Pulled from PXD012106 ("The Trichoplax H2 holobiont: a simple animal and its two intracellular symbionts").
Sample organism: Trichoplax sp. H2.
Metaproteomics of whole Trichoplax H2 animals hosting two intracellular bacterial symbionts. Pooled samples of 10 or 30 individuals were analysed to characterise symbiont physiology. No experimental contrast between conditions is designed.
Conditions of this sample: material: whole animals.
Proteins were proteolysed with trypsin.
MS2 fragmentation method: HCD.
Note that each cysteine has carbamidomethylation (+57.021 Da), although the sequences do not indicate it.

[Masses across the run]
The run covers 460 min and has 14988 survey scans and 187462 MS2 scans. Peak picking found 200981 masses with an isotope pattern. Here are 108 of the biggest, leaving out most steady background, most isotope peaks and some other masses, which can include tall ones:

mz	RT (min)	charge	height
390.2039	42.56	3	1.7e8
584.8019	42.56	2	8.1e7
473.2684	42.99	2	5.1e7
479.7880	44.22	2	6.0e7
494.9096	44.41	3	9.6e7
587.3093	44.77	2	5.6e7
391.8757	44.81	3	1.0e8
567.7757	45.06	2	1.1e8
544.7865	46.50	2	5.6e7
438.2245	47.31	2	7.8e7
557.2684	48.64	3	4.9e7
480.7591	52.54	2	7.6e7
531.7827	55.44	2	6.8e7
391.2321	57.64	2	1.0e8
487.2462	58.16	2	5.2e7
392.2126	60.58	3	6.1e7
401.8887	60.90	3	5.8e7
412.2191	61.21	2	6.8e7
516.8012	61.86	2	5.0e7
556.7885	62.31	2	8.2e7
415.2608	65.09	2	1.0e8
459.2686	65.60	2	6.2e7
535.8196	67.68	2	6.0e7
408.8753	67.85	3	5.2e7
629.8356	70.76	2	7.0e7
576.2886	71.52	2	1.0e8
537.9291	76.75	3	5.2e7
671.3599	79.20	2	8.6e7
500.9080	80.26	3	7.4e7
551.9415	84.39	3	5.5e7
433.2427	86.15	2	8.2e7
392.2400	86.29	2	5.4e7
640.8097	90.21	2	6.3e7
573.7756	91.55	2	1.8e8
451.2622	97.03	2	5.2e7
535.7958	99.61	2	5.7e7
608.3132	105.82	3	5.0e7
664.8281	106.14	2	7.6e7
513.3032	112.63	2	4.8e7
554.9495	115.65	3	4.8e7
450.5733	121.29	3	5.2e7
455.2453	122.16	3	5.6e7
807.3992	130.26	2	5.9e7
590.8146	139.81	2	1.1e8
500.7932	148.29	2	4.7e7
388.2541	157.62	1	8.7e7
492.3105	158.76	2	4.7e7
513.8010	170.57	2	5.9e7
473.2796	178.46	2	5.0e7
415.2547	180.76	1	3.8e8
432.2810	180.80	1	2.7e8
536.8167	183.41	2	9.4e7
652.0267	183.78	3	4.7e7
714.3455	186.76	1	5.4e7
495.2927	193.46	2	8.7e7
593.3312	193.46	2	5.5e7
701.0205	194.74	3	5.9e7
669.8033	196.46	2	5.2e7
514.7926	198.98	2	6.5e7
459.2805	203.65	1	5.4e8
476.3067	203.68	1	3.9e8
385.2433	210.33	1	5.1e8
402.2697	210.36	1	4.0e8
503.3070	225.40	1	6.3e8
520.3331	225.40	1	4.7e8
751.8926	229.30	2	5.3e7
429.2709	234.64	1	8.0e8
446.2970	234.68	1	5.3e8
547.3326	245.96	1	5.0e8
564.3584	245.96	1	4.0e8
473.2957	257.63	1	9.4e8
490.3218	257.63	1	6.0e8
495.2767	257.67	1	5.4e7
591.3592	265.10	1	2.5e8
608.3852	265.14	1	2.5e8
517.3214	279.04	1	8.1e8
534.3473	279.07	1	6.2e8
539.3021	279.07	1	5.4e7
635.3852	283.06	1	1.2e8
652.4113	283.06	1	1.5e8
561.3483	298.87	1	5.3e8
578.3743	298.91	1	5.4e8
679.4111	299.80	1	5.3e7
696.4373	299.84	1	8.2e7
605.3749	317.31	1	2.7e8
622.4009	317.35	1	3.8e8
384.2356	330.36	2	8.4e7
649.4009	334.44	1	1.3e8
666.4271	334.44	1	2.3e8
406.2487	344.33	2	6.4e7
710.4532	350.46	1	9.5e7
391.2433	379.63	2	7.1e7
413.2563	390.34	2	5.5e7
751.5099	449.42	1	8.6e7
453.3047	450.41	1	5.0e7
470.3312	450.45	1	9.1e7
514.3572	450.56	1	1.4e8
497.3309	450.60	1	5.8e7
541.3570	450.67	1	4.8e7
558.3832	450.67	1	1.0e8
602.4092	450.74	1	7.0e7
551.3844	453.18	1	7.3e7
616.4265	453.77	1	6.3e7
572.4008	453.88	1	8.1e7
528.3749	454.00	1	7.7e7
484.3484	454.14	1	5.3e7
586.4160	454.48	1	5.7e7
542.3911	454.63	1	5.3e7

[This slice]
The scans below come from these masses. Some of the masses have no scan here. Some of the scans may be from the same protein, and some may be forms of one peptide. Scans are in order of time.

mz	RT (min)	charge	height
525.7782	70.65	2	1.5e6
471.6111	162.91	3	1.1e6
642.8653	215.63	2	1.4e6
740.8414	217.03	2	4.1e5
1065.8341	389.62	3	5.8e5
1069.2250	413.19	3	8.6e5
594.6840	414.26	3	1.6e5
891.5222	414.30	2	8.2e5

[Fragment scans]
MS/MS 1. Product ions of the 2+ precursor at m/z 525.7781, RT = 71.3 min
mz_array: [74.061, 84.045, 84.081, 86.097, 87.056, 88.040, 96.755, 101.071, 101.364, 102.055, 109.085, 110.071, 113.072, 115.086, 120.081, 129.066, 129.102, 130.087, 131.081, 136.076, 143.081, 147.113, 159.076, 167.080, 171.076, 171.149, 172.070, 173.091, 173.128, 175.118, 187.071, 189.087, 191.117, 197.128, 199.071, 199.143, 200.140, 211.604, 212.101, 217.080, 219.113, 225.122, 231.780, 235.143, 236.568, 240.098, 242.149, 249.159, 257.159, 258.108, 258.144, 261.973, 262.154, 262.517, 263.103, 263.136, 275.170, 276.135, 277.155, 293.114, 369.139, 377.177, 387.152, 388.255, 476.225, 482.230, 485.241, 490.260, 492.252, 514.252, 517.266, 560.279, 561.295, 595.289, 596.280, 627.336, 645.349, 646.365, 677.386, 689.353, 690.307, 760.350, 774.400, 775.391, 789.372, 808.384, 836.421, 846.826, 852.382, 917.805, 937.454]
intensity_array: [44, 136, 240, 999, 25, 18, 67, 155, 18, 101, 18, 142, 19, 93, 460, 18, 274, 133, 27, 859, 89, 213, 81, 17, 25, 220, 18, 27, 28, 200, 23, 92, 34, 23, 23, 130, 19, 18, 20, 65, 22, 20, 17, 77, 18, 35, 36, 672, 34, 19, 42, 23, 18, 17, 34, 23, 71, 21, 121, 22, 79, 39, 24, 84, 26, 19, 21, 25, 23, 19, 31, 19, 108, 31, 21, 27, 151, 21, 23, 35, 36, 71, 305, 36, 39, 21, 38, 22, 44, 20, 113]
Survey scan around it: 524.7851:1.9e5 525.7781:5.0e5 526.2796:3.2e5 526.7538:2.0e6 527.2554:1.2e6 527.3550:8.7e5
Suggested sequence: LYEEQLQK
Confidence: almost certain
Fragment assignments: 86.10 -> immonium L/I; 136.08 -> immonium Y; 249.16 -> a2; 774.40 -> y6; 129.10 -> y1-H2O; 84.08 -> immonium K-NH3; 147.11 -> y1; 101.07 -> immonium Q; 645.35 -> y5; 84.05 -> immonium E-H2O; 130.09 -> y1-NH3; 277.16 -> b2; 937.45 -> y7; 102.06 -> immonium E; 388.26 -> y3; 369.14 -> int(EEQ-H2O); 275.17 -> y2; 258.14 -> y2-NH3; 242.15 -> int(QL); 240.10 -> int(EQ-H2O); 257.16 -> y2-H2O; 517.27 -> precursor-NH3 2+; 627.34 -> y5-H2O; 387.15 -> int(EEQ); 293.11 -> int(YE); 258.11 -> int(EQ)
Probable second peptide in the scan: SEFQAEVSR (2+, m/z 526.75): 175.12 -> y1; 217.08 -> b2; 490.26 -> y4; 561.30 -> y5; 689.35 -> y6; 836.42 -> y7

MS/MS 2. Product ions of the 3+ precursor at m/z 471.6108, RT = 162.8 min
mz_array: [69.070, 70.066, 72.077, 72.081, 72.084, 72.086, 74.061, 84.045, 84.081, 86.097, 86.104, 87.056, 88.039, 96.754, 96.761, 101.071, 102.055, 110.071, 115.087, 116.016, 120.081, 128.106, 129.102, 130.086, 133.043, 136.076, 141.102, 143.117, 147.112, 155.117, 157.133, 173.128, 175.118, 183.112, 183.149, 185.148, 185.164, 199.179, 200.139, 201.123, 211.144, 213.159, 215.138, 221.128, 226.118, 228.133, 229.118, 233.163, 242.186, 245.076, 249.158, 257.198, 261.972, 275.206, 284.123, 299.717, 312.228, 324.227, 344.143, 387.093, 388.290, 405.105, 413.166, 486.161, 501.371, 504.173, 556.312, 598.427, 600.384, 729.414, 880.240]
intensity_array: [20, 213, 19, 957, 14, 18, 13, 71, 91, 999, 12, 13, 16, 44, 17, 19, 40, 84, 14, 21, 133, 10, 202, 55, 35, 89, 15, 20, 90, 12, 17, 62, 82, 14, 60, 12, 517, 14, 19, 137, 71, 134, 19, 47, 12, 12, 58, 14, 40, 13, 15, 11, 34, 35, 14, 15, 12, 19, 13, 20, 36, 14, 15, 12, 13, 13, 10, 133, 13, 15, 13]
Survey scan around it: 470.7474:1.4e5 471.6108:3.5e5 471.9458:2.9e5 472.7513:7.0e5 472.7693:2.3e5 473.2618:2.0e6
Suggested sequence: VIVEDCVPILKK
Confidence: almost certain
Fragment assignments: 86.10 -> immonium L/I; 72.08 -> immonium V; 185.16 -> a2; 70.07 -> immonium P; 129.10 -> y1-H2O; 201.12 -> int(VE-CO); 213.16 -> b2; 598.43 -> y5; 84.08 -> immonium K-NH3; 147.11 -> y1; 211.14 -> int(PI); 84.05 -> immonium E-H2O; 183.15 -> int(PI-CO); 229.12 -> int(VE); 130.09 -> y1-NH3; 102.06 -> immonium E; 242.19 -> int(LK); 388.29 -> y3; 275.21 -> y2; 133.04 -> immonium C(cam); 387.09 -> int(EDC-H2O); 324.23 -> int(PIL); 88.04 -> immonium D; 299.72 -> y5 2+; 405.11 -> int(EDC); 501.37 -> y4; 344.14 -> int(VED); 74.06 -> y1 2+; 245.08 -> int(ED); 504.17 -> int(VEDC); 312.23 -> b3; 257.20 -> y2-H2O

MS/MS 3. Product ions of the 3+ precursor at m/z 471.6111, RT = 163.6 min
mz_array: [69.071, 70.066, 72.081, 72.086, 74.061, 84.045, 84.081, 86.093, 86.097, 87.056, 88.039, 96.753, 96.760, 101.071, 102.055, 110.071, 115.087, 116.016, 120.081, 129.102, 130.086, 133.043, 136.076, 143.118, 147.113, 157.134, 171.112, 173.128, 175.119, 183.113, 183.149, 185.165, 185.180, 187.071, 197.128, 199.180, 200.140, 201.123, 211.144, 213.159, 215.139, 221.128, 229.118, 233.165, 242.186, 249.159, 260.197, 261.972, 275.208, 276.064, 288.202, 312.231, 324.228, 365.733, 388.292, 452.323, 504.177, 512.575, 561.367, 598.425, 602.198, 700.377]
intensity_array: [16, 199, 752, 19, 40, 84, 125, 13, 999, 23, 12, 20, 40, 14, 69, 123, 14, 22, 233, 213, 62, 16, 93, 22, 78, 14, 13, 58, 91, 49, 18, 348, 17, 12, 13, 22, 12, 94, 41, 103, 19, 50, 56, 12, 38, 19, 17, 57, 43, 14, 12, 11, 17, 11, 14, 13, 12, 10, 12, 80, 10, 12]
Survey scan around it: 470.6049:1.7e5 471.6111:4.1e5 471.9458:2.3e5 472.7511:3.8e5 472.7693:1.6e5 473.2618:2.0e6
Same precursor as scan 2. The peaks in common include that scan's b2, b3, y1, y1 2+, y2, y3 and y5.
Suggested sequence: VIVEDCVPILKK
Confidence: highly likely
Fragment assignments: 86.10 -> immonium L/I; 72.08 -> immonium V; 185.17 -> a2; 129.10 -> y1-H2O; 70.07 -> immonium P; 84.08 -> immonium K-NH3; 213.16 -> b2; 201.12 -> int(VE-CO); 84.05 -> immonium E-H2O; 598.43 -> y5; 147.11 -> y1; 102.06 -> immonium E; 130.09 -> y1-NH3; 229.12 -> int(VE); 275.21 -> y2; 211.14 -> int(PI); 74.06 -> y1 2+; 242.19 -> int(LK); 183.15 -> int(PI-CO); 324.23 -> int(PIL); 133.04 -> immonium C(cam); 276.06 -> int(DC); 388.29 -> y3; 452.32 -> int(PILK); 197.13 -> int(VP); 88.04 -> immonium D; 504.18 -> int(VEDC); 312.23 -> b3

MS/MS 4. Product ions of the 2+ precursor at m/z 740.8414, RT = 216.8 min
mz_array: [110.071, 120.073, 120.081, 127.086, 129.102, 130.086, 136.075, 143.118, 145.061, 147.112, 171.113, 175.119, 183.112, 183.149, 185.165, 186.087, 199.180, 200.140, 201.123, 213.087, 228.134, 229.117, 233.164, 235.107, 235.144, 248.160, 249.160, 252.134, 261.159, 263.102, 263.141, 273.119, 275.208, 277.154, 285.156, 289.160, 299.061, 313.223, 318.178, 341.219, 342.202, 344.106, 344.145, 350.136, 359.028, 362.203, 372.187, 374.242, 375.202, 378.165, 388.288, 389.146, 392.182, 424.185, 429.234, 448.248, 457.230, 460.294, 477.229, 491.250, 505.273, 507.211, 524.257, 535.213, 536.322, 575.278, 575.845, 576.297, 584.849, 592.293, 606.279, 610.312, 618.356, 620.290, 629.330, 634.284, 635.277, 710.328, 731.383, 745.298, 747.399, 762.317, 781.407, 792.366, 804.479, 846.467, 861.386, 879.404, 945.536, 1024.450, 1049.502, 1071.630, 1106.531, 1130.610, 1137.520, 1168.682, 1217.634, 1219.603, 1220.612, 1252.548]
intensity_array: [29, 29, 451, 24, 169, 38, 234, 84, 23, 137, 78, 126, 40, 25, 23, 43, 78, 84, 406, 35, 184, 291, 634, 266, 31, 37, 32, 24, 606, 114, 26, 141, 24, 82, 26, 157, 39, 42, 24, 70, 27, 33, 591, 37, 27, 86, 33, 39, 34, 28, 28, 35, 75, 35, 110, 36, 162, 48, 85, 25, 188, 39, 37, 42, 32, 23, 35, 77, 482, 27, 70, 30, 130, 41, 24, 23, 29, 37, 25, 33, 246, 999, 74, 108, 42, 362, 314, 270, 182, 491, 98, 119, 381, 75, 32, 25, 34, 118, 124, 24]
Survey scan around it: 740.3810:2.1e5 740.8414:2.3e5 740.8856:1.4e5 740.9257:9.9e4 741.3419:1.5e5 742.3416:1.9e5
Suggested sequence: DLDIYVPTCDNR
Confidence: almost certain
Fragment assignments: 762.32 -> y6; 344.15 -> b3; 1024.45 -> y8; 201.12 -> a2; 861.39 -> y7; 229.12 -> b2; 136.08 -> immonium Y; 457.23 -> b4; 289.16 -> y2; 175.12 -> y1; 429.23 -> a4; 392.18 -> int(DIY); 620.29 -> b5; 745.30 -> y6-NH3; 1137.52 -> y9; 342.20 -> int(LDI); 592.29 -> a5; 491.25 -> int(DIYV); 1252.55 -> y10
Probable second peptide in the scan: LFIGGLSSEVDNTK (2+, m/z 740.38): 147.11 -> y1; 248.16 -> y2; 261.16 -> b2; 362.20 -> y3; 374.24 -> b3; 477.23 -> y4; 576.30 -> y5; 792.37 -> y7; 879.40 -> y8; 1049.50 -> y10; 1106.53 -> y11

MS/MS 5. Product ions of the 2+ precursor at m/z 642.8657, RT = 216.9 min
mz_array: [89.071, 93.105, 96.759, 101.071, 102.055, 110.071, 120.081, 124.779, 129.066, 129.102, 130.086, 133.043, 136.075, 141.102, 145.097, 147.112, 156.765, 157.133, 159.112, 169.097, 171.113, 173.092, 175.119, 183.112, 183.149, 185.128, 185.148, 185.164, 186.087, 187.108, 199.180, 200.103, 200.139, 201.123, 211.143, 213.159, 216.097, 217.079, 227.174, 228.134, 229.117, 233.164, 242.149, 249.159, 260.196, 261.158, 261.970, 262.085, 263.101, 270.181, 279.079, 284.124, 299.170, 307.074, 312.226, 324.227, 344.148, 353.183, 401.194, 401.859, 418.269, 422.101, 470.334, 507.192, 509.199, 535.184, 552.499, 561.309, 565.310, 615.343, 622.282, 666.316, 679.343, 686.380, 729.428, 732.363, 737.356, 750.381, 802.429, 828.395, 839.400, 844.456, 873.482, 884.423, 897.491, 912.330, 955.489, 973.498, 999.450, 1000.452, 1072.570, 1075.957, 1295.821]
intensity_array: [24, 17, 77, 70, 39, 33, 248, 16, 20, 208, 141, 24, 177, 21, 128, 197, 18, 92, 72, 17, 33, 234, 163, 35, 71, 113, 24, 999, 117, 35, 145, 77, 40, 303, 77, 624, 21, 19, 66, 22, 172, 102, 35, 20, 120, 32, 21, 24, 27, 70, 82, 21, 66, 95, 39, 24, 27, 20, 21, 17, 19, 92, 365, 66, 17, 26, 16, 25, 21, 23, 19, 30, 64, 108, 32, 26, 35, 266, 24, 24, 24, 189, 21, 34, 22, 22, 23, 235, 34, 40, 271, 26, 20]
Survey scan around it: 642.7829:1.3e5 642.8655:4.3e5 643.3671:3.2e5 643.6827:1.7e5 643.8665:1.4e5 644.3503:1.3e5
Against scan 2, the neutral mass is about 128.09 Da lighter. The peaks in common include that scan's b2, b3 and y1. Shifted by that mass: scan 2's y3 to 260.20 (y2 here), y5 to 470.33 (y4 here).
Suggested sequence: VIVEDCVPILK
Confidence: almost certain
Fragment assignments: 185.16 -> a2; 213.16 -> b2; 470.33 -> y4; 1072.57 -> y9; 973.50 -> y8; 129.10 -> y1-H2O; 147.11 -> y1; 844.46 -> y7; 130.09 -> y1-NH3; 260.20 -> y2; 102.06 -> immonium E; 312.23 -> b3; 729.43 -> y6; 133.04 -> immonium C(cam); 324.23 -> int(PIL); 955.49 -> y8-H2O

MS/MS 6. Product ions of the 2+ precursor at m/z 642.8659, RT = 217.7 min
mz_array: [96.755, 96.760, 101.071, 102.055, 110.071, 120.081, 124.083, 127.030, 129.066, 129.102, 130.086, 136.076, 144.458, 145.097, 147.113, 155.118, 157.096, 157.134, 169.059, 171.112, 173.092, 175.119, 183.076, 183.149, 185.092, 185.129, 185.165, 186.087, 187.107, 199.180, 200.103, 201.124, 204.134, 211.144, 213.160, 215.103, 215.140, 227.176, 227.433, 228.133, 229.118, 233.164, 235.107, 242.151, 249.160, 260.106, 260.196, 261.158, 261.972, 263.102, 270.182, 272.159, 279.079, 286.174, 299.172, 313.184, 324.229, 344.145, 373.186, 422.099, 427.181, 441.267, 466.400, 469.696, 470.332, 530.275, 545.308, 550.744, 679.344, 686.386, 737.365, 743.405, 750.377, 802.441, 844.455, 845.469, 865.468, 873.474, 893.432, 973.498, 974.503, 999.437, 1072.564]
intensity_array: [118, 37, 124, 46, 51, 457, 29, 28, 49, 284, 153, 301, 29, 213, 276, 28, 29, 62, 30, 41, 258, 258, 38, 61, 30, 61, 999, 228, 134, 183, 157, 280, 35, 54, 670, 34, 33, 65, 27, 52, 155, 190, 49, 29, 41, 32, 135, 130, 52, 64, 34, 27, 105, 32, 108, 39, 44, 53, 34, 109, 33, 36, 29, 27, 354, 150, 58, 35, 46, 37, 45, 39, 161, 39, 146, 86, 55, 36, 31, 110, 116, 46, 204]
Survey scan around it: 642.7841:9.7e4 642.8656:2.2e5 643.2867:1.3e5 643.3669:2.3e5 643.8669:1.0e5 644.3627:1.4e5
Same precursor as scan 5. Recurring here: scan 5's b2, y1, y2, y4, y7, y8 and y9.
Suggested sequence: VIVEDCVPILK
Confidence: almost certain
Fragment assignments: 185.17 -> a2; 213.16 -> b2; 470.33 -> y4; 129.10 -> y1-H2O; 147.11 -> y1; 1072.56 -> y9; 130.09 -> y1-NH3; 844.46 -> y7; 260.20 -> y2; 974.50 -> y8 iso1; 973.50 -> y8; 344.15 -> int(VED); 102.06 -> immonium E; 324.23 -> int(PIL); 441.27 -> b4

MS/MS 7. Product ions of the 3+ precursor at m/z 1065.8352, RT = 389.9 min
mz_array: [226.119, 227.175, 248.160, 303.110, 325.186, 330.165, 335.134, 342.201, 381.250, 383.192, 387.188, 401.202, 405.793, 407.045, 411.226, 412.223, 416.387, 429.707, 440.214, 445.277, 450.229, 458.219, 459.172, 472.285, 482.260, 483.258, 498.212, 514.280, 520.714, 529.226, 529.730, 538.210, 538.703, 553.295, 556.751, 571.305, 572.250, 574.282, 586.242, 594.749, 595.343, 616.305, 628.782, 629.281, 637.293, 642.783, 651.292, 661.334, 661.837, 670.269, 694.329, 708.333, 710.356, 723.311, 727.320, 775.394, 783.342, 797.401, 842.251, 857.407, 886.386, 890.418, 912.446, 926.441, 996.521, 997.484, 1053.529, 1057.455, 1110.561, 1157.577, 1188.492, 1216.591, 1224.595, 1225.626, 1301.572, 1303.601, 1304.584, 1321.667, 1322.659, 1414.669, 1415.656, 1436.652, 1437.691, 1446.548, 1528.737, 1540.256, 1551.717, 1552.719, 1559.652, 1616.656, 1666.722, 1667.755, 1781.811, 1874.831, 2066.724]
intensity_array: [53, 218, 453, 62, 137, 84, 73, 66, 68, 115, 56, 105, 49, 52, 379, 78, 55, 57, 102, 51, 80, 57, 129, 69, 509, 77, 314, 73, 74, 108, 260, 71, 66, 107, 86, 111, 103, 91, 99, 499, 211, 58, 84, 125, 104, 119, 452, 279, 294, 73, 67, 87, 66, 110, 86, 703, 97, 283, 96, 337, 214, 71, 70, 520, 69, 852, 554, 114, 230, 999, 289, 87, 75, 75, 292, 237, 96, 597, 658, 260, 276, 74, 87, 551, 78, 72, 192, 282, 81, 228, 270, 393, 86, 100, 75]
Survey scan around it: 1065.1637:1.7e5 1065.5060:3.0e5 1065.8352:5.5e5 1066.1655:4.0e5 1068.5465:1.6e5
Suggested sequence: ICHSPQYGNMLLLDDDPNLAESDIAYTK with an M+2 precursor
Confidence: almost certain
Fragment assignments: 997.48 -> y9; 1322.66 -> y12 iso1; 1321.67 -> y12; 926.44 -> y8; 482.26 -> y4; 594.75 -> b10 2+; 248.16 -> y2; 651.29 -> b11 2+; 411.23 -> y3; 498.21 -> b4; 661.84 -> y12 2+ iso1; 1301.57 -> b11; 1188.49 -> b10; 797.40 -> y7; 1552.72 -> y14 iso1; 661.33 -> y12 2+; 1666.72 -> y15; 529.73 -> b9 2+ iso1; 1414.67 -> b12; 1110.56 -> y10; 227.18 -> int(LL); 886.39 -> b7; 595.34 -> y5; 1551.72 -> y14; 325.19 -> int(PNL); 459.17 -> int(LDDD); 642.78 -> b11-NH3 2+; 1057.46 -> b9; 529.23 -> b9 2+; 401.20 -> int(LAES); 440.21 -> int(DPNL); 586.24 -> b10-NH3 2+; 1224.60 -> y11; 520.71 -> b9-NH3 2+; 335.13 -> int(YGN); 890.42 -> y16 2+; 342.20 -> int(LLD); 303.11 -> int(GNM); 387.19 -> int(SDIA); 226.12 -> int(PQ)

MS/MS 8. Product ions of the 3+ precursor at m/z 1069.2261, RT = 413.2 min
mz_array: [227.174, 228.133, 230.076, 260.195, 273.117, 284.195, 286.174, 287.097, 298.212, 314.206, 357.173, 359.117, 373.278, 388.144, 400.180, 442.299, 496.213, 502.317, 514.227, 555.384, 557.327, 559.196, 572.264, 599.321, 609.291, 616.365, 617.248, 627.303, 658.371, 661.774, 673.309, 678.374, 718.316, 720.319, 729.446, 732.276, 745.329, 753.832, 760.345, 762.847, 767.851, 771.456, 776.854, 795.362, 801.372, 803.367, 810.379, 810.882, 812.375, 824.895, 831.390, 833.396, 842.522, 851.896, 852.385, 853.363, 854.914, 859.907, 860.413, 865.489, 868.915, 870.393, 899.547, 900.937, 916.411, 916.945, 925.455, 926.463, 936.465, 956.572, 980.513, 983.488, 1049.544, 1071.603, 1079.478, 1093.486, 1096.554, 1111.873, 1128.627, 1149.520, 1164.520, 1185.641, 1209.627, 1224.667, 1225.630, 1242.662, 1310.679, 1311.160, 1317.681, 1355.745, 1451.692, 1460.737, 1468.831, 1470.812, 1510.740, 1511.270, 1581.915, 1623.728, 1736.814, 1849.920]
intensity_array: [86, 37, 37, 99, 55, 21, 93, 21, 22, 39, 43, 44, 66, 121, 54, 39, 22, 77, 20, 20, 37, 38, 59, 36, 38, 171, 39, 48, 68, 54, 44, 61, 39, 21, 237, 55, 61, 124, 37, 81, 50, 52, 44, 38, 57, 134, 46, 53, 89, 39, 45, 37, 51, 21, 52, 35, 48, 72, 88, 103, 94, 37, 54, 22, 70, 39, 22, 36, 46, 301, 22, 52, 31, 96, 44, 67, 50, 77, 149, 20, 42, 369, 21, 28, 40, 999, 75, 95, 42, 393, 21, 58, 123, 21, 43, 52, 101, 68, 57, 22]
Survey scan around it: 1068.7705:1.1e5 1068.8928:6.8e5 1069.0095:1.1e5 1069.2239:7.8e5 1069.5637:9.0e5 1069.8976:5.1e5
Suggested sequence: AITGNDTQDYTDKTVLILGGGDGGILNELLK with an M+1 precursor
Confidence: almost certain
Fragment assignments: 1242.66 -> y13; 1355.75 -> y14; 1185.64 -> y12; 956.57 -> y9; 729.45 -> y6; 616.37 -> y5; 1128.63 -> y11; 803.37 -> b15-H2O 2+; 753.83 -> b14-H2O 2+; 1468.83 -> y15; 388.14 -> int(TGND); 1581.92 -> y16; 260.20 -> y2; 1071.60 -> y10; 868.92 -> b16 2+; 286.17 -> b3; 812.38 -> b15 2+; 860.41 -> b16-NH3 2+; 227.17 -> int(LI); 762.85 -> b14 2+; 502.32 -> y4; 859.91 -> b16-H2O 2+; 916.41 -> b9; 1623.73 -> b15; 373.28 -> y3; 678.37 -> y14 2+; 572.26 -> b6; 801.37 -> b8; 1736.81 -> b16; 273.12 -> int(TGN); 899.55 -> y8; 842.52 -> y7; 673.31 -> b7; 1079.48 -> b10; 357.17 -> int(LNE); 1510.74 -> y29 2+; 1225.63 -> y13-NH3; 314.21 -> int(TVL); 442.30 -> int(KTVL); 916.95 -> b17-NH3 2+; 228.13 -> int(LN); 230.08 -> int(ND); 1224.67 -> y13-H2O; 925.46 -> b17 2+; 1849.92 -> b17; 287.10 -> int(GND); 284.20 -> int(ILG)

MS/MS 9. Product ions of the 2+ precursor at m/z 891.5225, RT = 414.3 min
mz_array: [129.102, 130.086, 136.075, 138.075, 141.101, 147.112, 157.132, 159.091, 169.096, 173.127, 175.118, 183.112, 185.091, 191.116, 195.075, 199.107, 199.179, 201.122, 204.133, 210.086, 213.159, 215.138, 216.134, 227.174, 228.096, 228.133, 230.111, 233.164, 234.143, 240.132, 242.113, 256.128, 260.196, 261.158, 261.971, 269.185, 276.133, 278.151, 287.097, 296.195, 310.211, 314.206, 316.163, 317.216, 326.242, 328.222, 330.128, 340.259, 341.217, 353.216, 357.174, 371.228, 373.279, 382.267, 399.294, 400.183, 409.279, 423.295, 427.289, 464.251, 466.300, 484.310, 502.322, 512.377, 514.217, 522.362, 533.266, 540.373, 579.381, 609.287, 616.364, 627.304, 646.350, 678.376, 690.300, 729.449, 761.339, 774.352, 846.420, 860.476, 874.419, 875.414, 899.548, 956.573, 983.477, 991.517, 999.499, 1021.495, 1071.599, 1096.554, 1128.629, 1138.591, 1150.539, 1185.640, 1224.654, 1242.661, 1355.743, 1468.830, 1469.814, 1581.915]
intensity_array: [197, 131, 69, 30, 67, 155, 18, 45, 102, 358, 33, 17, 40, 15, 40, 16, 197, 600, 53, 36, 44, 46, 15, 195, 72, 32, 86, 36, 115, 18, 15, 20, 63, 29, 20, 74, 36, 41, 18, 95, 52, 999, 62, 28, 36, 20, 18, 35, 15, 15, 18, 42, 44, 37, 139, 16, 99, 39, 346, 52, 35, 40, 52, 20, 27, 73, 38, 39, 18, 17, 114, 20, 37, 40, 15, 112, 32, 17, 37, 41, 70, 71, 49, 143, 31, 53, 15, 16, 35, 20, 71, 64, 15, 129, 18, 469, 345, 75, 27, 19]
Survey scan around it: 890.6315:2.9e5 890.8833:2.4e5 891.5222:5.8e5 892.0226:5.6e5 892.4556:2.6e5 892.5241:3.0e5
Suggested sequence: TVLILGGGDGGILNELLK
Confidence: almost certain
Fragment assignments: 314.21 -> b3; 201.12 -> b2; 1242.66 -> y13; 173.13 -> a2; 427.29 -> b4; 1355.74 -> y14; 129.10 -> y1-H2O; 199.18 -> int(LI-CO); 227.17 -> int(LI); 147.11 -> y1; 956.57 -> y9; 399.29 -> a4; 130.09 -> y1-NH3; 1185.64 -> y12; 616.36 -> y5; 729.45 -> y6; 409.28 -> b4-H2O; 296.20 -> b3-H2O; 1468.83 -> y15; 522.36 -> b5-H2O; 1128.63 -> y11; 260.20 -> y2; 502.32 -> y4; 899.55 -> y8; 373.28 -> y3; 213.16 -> int(VL); 484.31 -> y4-H2O; 678.38 -> y14 2+; 540.37 -> b5; 326.24 -> int(VLI); 340.26 -> int(LIL); 1071.60 -> y10; 228.13 -> int(LN); 512.38 -> a5; 1581.92 -> y16; 287.10 -> int(GGGD); 357.17 -> int(LNE); 579.38 -> b6-H2O; 1224.65 -> y13-H2O; 183.11 -> b2-H2O; 341.22 -> int(ILN)

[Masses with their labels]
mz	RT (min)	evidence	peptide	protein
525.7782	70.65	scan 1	LYEEQLQK	PABS domain-containing protein (B3S9Q3)
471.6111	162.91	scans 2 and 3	VIVEDCVPILKK	PABS domain-containing protein (B3S9Q3)
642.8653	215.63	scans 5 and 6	VIVEDCVPILK	PABS domain-containing protein (B3S9Q3)
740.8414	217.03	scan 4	DLDIYVPTCDNR	PABS domain-containing protein (B3S9Q3)
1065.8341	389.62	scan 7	ICHSPQYGNMLLLDDDPNLAESDIAYTK with an M+2 precursor	PABS domain-containing protein (B3S9Q3)
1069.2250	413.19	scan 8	AITGNDTQDYTDKTVLILGGGDGGILNELLK with an M+1 precursor	PABS domain-containing protein (B3S9Q3)
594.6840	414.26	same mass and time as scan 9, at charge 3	TVLILGGGDGGILNELLK	PABS domain-containing protein (B3S9Q3)
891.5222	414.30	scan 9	TVLILGGGDGGILNELLK	PABS domain-containing protein (B3S9Q3)

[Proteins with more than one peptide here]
- Scans 1, 2, 3, 4, 5, 6, 7, 8 and 9: 7 peptides of PABS domain-containing protein (TRIADDRAFT_31833, B3S9Q3, Trichoplax adhaerens). These scans cover residues 8-19, 41-99, 135-146 and 210-217 of its 246 residues.